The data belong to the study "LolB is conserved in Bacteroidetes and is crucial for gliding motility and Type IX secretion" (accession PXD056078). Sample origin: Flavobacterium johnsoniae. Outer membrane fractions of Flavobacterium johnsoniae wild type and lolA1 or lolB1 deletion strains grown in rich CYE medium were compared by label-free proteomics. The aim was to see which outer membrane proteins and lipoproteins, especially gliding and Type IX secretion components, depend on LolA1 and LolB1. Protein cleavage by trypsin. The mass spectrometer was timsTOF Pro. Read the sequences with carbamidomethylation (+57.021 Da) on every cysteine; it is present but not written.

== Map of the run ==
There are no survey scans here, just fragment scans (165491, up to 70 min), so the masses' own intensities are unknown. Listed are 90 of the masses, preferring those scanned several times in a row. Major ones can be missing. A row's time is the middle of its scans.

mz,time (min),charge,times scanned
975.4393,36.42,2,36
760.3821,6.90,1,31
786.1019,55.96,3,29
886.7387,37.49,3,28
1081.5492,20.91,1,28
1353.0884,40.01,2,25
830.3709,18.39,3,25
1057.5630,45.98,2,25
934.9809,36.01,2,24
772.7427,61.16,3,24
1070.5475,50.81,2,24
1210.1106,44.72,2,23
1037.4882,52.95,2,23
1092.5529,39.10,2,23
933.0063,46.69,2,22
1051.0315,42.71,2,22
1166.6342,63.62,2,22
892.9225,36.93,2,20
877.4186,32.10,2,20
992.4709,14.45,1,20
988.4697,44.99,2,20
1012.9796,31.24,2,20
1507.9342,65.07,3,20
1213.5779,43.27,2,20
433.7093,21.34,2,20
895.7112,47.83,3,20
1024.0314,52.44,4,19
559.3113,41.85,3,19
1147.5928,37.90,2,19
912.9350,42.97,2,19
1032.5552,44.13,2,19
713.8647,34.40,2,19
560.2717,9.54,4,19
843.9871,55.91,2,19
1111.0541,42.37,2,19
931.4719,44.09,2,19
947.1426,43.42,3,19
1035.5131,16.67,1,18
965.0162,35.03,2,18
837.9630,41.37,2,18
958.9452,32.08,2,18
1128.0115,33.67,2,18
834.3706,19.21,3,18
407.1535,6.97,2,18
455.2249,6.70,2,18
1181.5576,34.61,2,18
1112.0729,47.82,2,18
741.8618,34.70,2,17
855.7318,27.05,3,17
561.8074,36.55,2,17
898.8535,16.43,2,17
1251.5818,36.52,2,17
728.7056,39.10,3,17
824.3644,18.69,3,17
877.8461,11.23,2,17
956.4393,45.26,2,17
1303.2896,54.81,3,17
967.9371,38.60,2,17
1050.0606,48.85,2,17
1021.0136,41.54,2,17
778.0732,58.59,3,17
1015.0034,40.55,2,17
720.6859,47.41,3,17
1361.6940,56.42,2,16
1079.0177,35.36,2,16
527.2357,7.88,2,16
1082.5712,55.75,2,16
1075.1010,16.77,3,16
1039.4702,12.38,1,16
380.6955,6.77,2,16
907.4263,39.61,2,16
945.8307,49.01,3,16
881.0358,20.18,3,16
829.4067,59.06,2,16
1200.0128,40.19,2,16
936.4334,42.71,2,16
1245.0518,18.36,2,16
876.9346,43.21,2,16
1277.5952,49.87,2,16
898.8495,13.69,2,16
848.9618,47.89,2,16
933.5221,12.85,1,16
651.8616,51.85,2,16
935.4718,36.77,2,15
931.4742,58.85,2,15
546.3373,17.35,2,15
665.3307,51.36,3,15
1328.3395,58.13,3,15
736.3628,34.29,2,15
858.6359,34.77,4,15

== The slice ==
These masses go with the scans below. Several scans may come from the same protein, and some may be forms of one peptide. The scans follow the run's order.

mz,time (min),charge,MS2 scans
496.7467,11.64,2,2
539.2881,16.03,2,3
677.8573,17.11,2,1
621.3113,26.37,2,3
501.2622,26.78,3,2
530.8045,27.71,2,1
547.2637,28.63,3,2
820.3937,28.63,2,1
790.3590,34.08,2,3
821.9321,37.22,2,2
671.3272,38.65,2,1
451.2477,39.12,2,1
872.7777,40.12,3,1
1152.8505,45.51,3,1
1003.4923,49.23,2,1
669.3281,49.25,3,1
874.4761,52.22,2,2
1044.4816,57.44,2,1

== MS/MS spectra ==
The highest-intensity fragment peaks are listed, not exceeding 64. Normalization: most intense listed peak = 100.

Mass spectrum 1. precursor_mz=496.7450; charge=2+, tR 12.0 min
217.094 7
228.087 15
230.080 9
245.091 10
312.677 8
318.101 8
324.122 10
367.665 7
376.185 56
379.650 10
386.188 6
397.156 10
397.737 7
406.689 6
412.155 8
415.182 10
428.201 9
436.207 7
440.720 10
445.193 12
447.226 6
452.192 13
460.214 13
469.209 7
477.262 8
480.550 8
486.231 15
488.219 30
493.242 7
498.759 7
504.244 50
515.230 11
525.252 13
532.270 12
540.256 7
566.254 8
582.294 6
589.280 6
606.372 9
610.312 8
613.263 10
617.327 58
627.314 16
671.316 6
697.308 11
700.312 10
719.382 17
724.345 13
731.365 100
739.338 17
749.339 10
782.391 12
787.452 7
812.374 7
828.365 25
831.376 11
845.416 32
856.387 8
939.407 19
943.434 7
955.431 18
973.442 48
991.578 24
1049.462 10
Marked peaks:
376.19 → y3
504.24 → y4
617.33 → y5
731.37 → y6
845.42 → y7
486.23 → y4-H2O
245.09 → b2-NH3
828.37 → b7-H2O
Peptide: FNNIQNDK
Assignment confidence: 0.99
Next best: none

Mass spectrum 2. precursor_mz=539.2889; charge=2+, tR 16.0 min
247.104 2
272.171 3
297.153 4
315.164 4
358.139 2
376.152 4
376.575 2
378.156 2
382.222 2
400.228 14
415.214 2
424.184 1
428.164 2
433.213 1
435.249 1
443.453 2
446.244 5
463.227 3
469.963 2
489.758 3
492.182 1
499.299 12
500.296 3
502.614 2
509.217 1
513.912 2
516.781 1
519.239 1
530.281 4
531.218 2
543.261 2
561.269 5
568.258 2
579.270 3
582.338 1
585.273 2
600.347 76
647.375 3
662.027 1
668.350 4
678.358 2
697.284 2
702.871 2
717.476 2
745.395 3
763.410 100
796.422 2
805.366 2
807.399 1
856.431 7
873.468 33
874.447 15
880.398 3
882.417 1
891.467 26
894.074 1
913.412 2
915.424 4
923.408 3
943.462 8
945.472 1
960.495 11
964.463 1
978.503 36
Marked peaks:
272.17 → y2
400.23 → y3
499.30 → y4
600.35 → y5
763.41 → y6
891.47 → y7
446.24 → y7++
978.50 → y8
489.76 → y8++
315.16 → b3
579.27 → b5
678.36 → b6
382.22 → y3-H2O
582.34 → y5-H2O
745.40 → y6-H2O
873.47 → y7-H2O
874.45 → y7-NH3
960.50 → y8-H2O
297.15 → b3-H2O
561.27 → b5-H2O
530.28 → parent-H2O++
Peptide: VSQYTVQPR
Assignment confidence: 0.99
Next best: none

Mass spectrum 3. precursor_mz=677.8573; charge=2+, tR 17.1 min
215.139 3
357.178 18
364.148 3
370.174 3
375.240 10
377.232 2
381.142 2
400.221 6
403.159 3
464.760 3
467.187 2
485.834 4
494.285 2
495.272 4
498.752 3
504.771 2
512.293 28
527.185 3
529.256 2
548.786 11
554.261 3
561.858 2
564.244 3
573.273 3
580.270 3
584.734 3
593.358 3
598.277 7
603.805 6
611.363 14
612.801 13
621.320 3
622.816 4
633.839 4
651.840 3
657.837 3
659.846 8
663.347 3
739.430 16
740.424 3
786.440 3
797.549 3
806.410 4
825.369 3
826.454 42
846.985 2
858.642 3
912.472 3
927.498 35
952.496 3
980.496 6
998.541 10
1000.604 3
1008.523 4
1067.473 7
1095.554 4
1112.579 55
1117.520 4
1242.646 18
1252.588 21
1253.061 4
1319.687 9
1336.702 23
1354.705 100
Marked peaks:
375.24 → y3
512.29 → y4
611.36 → y5
739.43 → y6
826.45 → y7
927.50 → y8
998.54 → y9
1112.58 → y10
621.32 → y11++
357.18 → b3
529.26 → b5
980.50 → b9
494.29 → y4-H2O
495.27 → y4-NH3
593.36 → y5-H2O
1095.55 → y10-NH3
612.80 → y11-NH3++
598.28 → b6-H2O
215.14 → a2
1354.71 → parent
Peptide: LENATSQVHSLR
Assignment confidence: 0.99
Next best: none

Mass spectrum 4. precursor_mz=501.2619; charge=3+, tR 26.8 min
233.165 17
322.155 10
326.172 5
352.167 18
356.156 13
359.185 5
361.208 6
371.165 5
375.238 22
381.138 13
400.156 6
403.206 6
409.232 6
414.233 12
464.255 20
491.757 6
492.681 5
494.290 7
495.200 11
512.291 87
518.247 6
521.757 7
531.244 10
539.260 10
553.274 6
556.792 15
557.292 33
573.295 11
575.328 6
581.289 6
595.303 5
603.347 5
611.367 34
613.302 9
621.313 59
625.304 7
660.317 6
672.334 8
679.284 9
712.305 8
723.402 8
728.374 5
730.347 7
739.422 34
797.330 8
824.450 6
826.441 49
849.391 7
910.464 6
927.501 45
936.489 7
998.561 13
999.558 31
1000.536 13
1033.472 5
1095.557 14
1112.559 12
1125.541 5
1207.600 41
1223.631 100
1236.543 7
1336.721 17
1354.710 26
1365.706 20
Compared with scan 3, the neutral mass is about 147.06 Da heavier. Shared peaks include scan 3's y3, y4, y5, y6, y7, y8, y10 and y11++.
Marked peaks:
375.24 → y3
512.29 → y4
611.37 → y5
739.42 → y6
826.44 → y7
927.50 → y8
464.26 → y8++
1112.56 → y10
556.79 → y10++
621.31 → y11++
1354.71 → y12
494.29 → y4-H2O
361.21 → y6-H2O++
910.46 → y8-NH3
1095.56 → y10-NH3
1223.63 → y11-H2O
1336.72 → y12-H2O
233.17 → a2
Peptide: FLENATSQVHSLR
Assignment confidence: 0.99
Next best: none

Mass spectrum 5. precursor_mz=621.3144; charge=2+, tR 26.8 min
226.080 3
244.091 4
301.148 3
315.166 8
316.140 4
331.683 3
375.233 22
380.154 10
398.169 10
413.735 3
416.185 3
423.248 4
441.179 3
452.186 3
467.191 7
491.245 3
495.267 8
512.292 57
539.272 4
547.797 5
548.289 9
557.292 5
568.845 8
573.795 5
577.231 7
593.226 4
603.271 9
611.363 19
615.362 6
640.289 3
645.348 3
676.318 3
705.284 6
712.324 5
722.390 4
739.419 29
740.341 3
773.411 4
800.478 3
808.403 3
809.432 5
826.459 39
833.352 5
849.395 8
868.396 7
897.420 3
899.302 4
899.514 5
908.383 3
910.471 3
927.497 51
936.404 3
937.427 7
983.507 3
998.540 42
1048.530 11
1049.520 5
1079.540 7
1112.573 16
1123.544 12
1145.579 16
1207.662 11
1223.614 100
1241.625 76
Relative to scan 3, the neutral mass is about 113.09 Da lighter. Shared peaks include that scan's y3, y4, y5, y6, y7, y8, y9 and y10. Shifted by that mass: that scan's b3 to 244.09 (b2 here).
Marked peaks:
375.23 → y3
512.29 → y4
611.36 → y5
739.42 → y6
826.46 → y7
413.74 → y7++
927.50 → y8
998.54 → y9
1112.57 → y10
244.09 → b2
416.19 → b4
495.27 → y4-NH3
722.39 → y6-NH3
809.43 → y7-NH3
910.47 → y8-NH3
547.80 → y10-H2O++
548.29 → y10-NH3++
226.08 → b2-H2O
398.17 → b4-H2O
712.32 → b7-H2O
849.40 → b8-H2O
936.40 → b9-H2O
1049.52 → b10-H2O
1241.63 → parent
315.17 → SQV internal
Peptide: ENATSQVHSLR
Assignment confidence: 0.99
Next best: none

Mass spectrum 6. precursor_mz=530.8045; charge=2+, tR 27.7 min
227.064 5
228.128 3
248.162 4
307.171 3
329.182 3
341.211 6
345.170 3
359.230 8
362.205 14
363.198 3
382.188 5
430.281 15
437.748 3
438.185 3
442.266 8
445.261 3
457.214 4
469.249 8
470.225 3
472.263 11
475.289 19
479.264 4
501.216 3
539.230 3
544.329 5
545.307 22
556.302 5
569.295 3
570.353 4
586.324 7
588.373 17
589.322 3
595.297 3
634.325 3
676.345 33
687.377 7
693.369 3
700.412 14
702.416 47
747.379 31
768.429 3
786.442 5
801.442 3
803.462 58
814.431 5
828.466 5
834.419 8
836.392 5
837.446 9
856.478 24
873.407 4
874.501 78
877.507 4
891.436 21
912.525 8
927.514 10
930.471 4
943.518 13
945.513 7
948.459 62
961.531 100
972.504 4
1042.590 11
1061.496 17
Marked peaks:
248.16 → y2
362.21 → y3
475.29 → y4
588.37 → y5
702.42 → y6
803.46 → y7
874.50 → y8
437.75 → y8++
961.53 → y9
586.32 → b6
570.35 → y5-H2O
786.44 → y7-NH3
856.48 → y8-H2O
943.52 → y9-H2O
472.26 → y9-H2O++
569.30 → b6-NH3
329.18 → TNL internal
442.27 → TNLL internal
Peptide: VSATNLLNTK
Assignment confidence: 0.99
Next best: none
Apparently also in the isolation window: IGGSAMDAIAR, 2+, precursor 531.27. Ions: y4 430.28, y5 545.31, y6 676.35, y7 747.38, y8 834.42, y9 891.44, y10 948.46

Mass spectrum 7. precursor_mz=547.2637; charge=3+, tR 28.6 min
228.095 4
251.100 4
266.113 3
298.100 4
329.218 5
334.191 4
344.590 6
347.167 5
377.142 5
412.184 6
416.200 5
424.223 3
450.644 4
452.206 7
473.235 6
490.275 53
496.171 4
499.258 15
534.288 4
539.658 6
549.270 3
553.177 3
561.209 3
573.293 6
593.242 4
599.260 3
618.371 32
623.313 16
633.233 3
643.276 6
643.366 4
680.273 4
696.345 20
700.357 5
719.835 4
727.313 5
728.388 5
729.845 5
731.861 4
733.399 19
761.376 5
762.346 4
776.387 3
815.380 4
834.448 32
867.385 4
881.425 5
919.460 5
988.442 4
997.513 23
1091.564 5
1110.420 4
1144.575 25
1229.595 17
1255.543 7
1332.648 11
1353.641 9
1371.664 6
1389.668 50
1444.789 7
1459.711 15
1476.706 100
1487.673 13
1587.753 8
Marked peaks:
490.28 → y4
618.37 → y5
733.40 → y6
834.45 → y7
997.51 → y8
499.26 → y8++
1144.58 → y9
623.31 → y10++
1332.65 → y11
1389.67 → y12
1476.71 → y13
251.10 → b2
643.28 → b6
1371.66 → y12-H2O
729.85 → y13-H2O++
377.14 → b4-H2O
412.18 → TFY internal
Peptide: YSGSTFYTDKPFAR
Assignment confidence: 0.99
Next best: none

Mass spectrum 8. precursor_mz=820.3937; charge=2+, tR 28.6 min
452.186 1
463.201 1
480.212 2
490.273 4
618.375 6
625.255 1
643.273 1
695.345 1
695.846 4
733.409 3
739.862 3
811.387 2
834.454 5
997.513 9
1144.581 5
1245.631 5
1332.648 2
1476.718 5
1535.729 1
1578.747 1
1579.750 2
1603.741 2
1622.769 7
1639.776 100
The same neutral mass as scan 7, at another charge and at about the same time. The peaks in common include scan 7's y4, y5, y6, y7, y8, y9, y11 and y13.
Marked peaks:
490.27 → y4
618.38 → y5
733.41 → y6
834.45 → y7
997.51 → y8
1144.58 → y9
1245.63 → y10
1332.65 → y11
695.35 → y12++
1476.72 → y13
643.27 → b6
811.39 → parent-H2O++
1639.78 → parent
Peptide: YSGSTFYTDKPFAR
Assignment confidence: 0.99
Next best: none

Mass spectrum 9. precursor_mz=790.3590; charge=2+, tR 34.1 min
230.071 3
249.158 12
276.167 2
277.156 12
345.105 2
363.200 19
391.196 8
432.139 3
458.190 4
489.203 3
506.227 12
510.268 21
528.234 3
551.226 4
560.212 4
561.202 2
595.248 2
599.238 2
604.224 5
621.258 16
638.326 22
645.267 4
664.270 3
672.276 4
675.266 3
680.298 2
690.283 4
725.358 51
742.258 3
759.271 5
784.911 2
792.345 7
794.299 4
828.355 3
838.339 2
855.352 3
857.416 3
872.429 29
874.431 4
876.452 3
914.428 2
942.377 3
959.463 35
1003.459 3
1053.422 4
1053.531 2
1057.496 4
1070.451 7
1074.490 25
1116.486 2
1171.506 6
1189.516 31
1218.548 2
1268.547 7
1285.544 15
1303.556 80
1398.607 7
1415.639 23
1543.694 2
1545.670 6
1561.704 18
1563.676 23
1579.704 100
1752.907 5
Marked peaks:
276.17 → y2
363.20 → y3
510.27 → y4
638.33 → y5
725.36 → y6
872.43 → y7
959.46 → y8
1074.49 → y9
1189.52 → y10
1303.56 → y11
277.16 → b2
391.20 → b3
506.23 → b4
621.26 → b5
855.35 → b7
942.38 → b8
1070.45 → b9
1171.51 → y10-H2O
1285.54 → y11-H2O
489.20 → b4-NH3
604.22 → b5-NH3
690.28 → b6-H2O
838.34 → b7-NH3
1053.42 → b9-NH3
249.16 → a2
1579.70 → parent
345.11 → NDD internal
432.14 → NDDS internal
458.19 → LNDD internal
Peptide: YLNDDSFSQFSTR
Assignment confidence: 0.99
Next best: none

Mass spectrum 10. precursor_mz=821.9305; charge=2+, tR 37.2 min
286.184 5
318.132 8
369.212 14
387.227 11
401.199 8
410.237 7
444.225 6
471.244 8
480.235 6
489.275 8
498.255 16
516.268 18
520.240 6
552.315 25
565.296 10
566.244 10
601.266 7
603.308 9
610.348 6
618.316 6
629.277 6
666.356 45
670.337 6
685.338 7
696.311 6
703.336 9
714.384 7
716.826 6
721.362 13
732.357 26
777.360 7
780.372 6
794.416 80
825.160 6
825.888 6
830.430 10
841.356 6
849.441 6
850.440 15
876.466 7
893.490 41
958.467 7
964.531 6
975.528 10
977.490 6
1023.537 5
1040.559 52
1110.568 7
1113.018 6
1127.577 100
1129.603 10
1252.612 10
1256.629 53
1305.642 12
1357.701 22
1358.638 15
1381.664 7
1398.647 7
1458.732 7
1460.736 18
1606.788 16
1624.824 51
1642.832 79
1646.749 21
Marked peaks:
552.32 → y4
666.36 → y5
794.42 → y6
893.49 → y7
1040.56 → y8
1127.58 → y9
1256.63 → y10
1357.70 → y11
1458.73 → y12
387.23 → b4
516.27 → b5
603.31 → b6
849.44 → b8
977.49 → b9
876.47 → y7-NH3
1023.54 → y8-NH3
1110.57 → y9-NH3
670.34 → y11-H2O++
721.36 → y12-NH3++
369.21 → b4-H2O
498.26 → b5-H2O
732.36 → b7-H2O
318.13 → TES internal
Peptide: LATTESFVQNYTIR
Assignment confidence: 0.99
Next best: none

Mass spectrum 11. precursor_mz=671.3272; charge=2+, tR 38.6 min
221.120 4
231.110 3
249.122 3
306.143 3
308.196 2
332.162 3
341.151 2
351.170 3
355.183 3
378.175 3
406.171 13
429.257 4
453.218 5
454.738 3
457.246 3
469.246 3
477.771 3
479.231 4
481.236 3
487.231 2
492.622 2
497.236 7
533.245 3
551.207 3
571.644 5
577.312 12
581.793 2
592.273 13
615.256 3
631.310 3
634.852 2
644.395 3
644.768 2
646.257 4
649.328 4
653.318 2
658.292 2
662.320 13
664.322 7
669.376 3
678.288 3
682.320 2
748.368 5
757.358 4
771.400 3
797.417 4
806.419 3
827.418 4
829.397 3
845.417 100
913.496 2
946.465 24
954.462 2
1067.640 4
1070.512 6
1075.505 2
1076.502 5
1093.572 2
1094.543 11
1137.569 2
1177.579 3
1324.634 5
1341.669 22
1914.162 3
Marked peaks:
406.17 → y3
592.27 → y5
748.37 → y7
845.42 → y8
946.47 → y9
249.12 → b2
497.24 → b4
487.23 → y4-H2O
827.42 → y8-H2O
1075.51 → y10-H2O
231.11 → b2-H2O
378.18 → b3-H2O
479.23 → b4-H2O
469.25 → a4
662.32 → parent-H2O++
577.31 → PGVSVH internal
Peptide: FTFTPGVSVHSY
Assignment confidence: 0.99
Next best: none

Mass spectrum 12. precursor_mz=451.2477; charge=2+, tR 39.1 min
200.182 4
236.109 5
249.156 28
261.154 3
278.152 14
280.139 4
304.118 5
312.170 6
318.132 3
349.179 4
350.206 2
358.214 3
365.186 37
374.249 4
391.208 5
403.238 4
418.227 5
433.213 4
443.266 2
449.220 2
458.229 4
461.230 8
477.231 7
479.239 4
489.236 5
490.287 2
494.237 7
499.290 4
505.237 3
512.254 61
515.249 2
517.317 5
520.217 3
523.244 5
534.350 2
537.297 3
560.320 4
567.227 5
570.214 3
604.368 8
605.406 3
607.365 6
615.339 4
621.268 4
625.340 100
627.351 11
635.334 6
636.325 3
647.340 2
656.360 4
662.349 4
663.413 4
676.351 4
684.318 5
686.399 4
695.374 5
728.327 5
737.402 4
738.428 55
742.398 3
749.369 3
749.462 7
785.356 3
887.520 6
Marked peaks:
278.15 → y2
365.19 → y3
512.25 → y4
625.34 → y5
738.43 → y6
537.30 → b4
494.24 → y4-H2O
249.16 → a2
Peptide: YIIFSMK
Assignment confidence: 0.99
Next best: none

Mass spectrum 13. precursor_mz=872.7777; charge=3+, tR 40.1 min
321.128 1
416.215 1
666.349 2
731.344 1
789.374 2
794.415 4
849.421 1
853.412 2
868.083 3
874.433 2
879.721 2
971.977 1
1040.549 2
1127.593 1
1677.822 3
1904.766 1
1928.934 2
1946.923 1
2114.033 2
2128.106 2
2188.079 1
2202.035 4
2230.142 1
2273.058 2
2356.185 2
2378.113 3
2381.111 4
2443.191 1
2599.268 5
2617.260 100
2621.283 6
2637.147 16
Compared with scan 10, the neutral mass is about 973.46 Da heavier. Recurring here: scan 10's y5, y6, y8 and y9.
Marked peaks:
666.35 → y5
794.42 → y6
1040.55 → y8
1127.59 → y9
2128.11 → y18
731.34 → b6
853.41 → b15-H2O++
Peptide: FNNIQNDKLATTESFVQNYTIR
Assignment confidence: 0.90
Next best: none

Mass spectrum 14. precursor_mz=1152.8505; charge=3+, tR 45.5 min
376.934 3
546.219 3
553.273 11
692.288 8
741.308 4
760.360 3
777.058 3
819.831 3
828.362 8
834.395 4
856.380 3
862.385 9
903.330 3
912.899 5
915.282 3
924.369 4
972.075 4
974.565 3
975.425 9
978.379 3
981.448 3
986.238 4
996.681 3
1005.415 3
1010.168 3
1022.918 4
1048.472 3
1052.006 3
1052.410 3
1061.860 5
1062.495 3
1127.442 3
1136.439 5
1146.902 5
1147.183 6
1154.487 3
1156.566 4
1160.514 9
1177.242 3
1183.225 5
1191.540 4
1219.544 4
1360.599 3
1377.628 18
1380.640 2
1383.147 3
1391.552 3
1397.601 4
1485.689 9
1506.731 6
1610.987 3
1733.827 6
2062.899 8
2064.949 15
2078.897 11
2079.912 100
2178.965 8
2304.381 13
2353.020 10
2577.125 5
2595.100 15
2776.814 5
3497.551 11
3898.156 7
Marked peaks:
553.27 → y5
828.36 → y8
975.43 → y9
2079.91 → y19
2178.97 → y20
2353.02 → y22
2595.10 → y24
1383.15 → y26++
692.29 → b6
862.39 → b8
1191.54 → b11
1377.63 → b13
2062.90 → y19-NH3
2577.13 → y24-H2O
546.22 → b5-NH3
1360.60 → b13-NH3
834.40 → a8
1147.18 → parent-NH3+++
Peptide: TQADFEGINQSSVPYNSNLADETFSGMGTYGR
Assignment confidence: 0.90
Next best: none

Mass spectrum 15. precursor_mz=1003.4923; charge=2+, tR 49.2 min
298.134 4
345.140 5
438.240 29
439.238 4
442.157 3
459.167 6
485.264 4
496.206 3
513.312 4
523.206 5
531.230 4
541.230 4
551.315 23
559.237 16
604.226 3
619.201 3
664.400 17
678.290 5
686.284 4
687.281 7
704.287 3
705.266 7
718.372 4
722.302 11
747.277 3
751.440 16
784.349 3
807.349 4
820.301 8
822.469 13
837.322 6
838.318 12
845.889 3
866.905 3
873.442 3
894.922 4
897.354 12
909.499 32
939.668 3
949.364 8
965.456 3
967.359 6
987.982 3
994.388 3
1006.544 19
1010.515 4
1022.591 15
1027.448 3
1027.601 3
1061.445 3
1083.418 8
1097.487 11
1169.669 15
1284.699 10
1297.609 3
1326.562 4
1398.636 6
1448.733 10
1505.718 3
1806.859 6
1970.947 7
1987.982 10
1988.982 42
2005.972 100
Marked peaks:
438.24 → y3
551.32 → y4
664.40 → y5
751.44 → y6
822.47 → y7
909.50 → y8
1022.59 → y9
1169.67 → y10
1284.70 → y11
559.24 → b5
722.30 → b6
837.32 → b7
1097.49 → b9
894.92 → y15-NH3++
298.13 → b3-H2O
541.23 → b5-H2O
704.29 → b6-H2O
705.27 → b6-NH3
820.30 → b7-NH3
967.36 → b8-NH3
2005.97 → parent
Peptide: TVDNEYDFLSASLIYQK
Assignment confidence: 0.99
Next best: none

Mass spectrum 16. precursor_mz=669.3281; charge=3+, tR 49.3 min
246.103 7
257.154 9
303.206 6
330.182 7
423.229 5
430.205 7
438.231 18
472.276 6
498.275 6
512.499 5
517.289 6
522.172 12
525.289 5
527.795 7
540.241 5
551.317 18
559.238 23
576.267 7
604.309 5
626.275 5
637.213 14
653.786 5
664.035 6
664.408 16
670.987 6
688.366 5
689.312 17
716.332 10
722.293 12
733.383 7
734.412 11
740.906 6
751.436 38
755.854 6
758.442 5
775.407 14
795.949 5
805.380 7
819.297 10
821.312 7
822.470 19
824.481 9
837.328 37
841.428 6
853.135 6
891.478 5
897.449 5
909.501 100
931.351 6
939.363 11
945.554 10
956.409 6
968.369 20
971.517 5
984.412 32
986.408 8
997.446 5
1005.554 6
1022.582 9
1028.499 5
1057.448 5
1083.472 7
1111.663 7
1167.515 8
Same neutral mass as scan 15, at another charge and at about the same time. Shared peaks include that scan's b7, y3, y4, y5, y6, y7, y8 and y9.
Marked peaks:
438.23 → y3
551.32 → y4
664.41 → y5
751.44 → y6
822.47 → y7
909.50 → y8
1022.58 → y9
559.24 → b5
722.29 → b6
837.33 → b7
984.41 → b8
734.41 → y6-NH3
891.48 → y8-H2O
1005.55 → y9-NH3
Peptide: TVDNEYDFLSASLIYQK
Assignment confidence: 0.99
Next best: none

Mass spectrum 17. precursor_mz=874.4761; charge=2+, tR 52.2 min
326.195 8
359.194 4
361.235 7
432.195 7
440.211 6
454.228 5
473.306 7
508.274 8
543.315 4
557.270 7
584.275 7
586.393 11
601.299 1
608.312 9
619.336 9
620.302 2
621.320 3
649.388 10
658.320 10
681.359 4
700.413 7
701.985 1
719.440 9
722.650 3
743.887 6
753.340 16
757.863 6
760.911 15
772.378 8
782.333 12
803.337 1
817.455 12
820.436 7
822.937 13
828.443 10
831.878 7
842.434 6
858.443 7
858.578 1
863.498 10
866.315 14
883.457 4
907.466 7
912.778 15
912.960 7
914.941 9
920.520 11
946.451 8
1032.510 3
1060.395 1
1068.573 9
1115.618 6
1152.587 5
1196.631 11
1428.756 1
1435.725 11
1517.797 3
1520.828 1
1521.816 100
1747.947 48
Marked peaks:
473.31 → y4
586.39 → y5
863.50 → y7
920.52 → y8
1196.63 → y10
1520.83 → y13
760.91 → y13++
817.46 → y14++
681.36 → b6
1747.95 → parent
Peptide: NLPNIEFGYNLLVNK
Assignment confidence: 0.90
Next best: none

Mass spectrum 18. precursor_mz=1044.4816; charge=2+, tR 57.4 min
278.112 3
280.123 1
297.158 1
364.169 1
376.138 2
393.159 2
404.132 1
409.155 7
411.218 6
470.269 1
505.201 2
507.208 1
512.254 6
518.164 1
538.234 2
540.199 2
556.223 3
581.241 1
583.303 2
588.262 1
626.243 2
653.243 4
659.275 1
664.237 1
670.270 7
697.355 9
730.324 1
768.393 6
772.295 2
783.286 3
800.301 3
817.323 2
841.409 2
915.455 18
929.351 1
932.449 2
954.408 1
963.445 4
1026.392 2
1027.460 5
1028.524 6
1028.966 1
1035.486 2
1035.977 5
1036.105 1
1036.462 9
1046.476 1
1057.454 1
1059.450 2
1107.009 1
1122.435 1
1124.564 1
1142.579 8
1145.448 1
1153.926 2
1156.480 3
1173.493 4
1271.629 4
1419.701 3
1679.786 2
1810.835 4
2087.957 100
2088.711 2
Marked peaks:
411.22 → y3
583.30 → y5
697.36 → y6
768.39 → y7
915.46 → y8
1028.52 → y9
1142.58 → y10
1271.63 → y11
1679.79 → y14
1810.84 → y15
278.11 → b2
409.16 → b3
556.22 → b4
670.27 → b5
817.32 → b6
1173.49 → b9
1124.56 → y10-H2O
653.24 → b5-NH3
800.30 → b6-NH3
929.35 → b7-NH3
1156.48 → b9-NH3
1035.49 → parent-H2O++
1035.98 → parent-NH3++
393.16 → NMF internal
505.20 → NFEN internal
Peptide: YNMFNFENIFANATYTK
Assignment confidence: 0.99
Next best: none

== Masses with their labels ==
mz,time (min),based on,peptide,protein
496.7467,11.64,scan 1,FNNIQNDK,Hypothetical lipoprotein (A5FJV5)
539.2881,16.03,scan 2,VSQYTVQPR,Hypothetical lipoprotein (A5FJV5)
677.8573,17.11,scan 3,LENATSQVHSLR,Hypothetical lipoprotein (A5FJV5)
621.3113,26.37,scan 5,ENATSQVHSLR,Hypothetical lipoprotein (A5FJV5)
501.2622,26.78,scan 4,FLENATSQVHSLR,Hypothetical lipoprotein (A5FJV5)
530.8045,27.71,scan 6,VSATNLLNTK,Hypothetical lipoprotein (A5FJV5)
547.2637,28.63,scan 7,YSGSTFYTDKPFAR,Hypothetical lipoprotein (A5FJV5)
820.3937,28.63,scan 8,YSGSTFYTDKPFAR,Hypothetical lipoprotein (A5FJV5)
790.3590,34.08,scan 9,YLNDDSFSQFSTR,Hypothetical lipoprotein (A5FJV5)
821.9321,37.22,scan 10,LATTESFVQNYTIR,Hypothetical lipoprotein (A5FJV5)
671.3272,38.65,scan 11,FTFTPGVSVHSY,Hypothetical lipoprotein (A5FJV5)
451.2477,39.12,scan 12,YIIFSMK,Hypothetical lipoprotein (A5FJV5)
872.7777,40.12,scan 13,FNNIQNDKLATTESFVQNYTIR,Hypothetical lipoprotein (A5FJV5)
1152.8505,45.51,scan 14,TQADFEGINQSSVPYNSNLADETFSGMGTYGR,Hypothetical lipoprotein (A5FJV5)
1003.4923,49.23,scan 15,TVDNEYDFLSASLIYQK,Hypothetical lipoprotein (A5FJV5)
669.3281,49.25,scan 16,TVDNEYDFLSASLIYQK,Hypothetical lipoprotein (A5FJV5)
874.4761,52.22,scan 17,NLPNIEFGYNLLVNK,Hypothetical lipoprotein (A5FJV5)
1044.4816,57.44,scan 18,YNMFNFENIFANATYTK,Hypothetical lipoprotein (A5FJV5)

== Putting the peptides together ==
- Scans 1, 2, 3, 4, 5, 6, 7, 8, 9, 10, 11, 12, 13, 14, 15, 16, 17 and 18: 16 peptides of Hypothetical lipoprotein (Fjoh_1485, A5FJV5). These scans cover residues 579-590, 658-670, 674-690, 697-728, 747-768, 775-803, 829-845 and 854-892 of its 895 residues.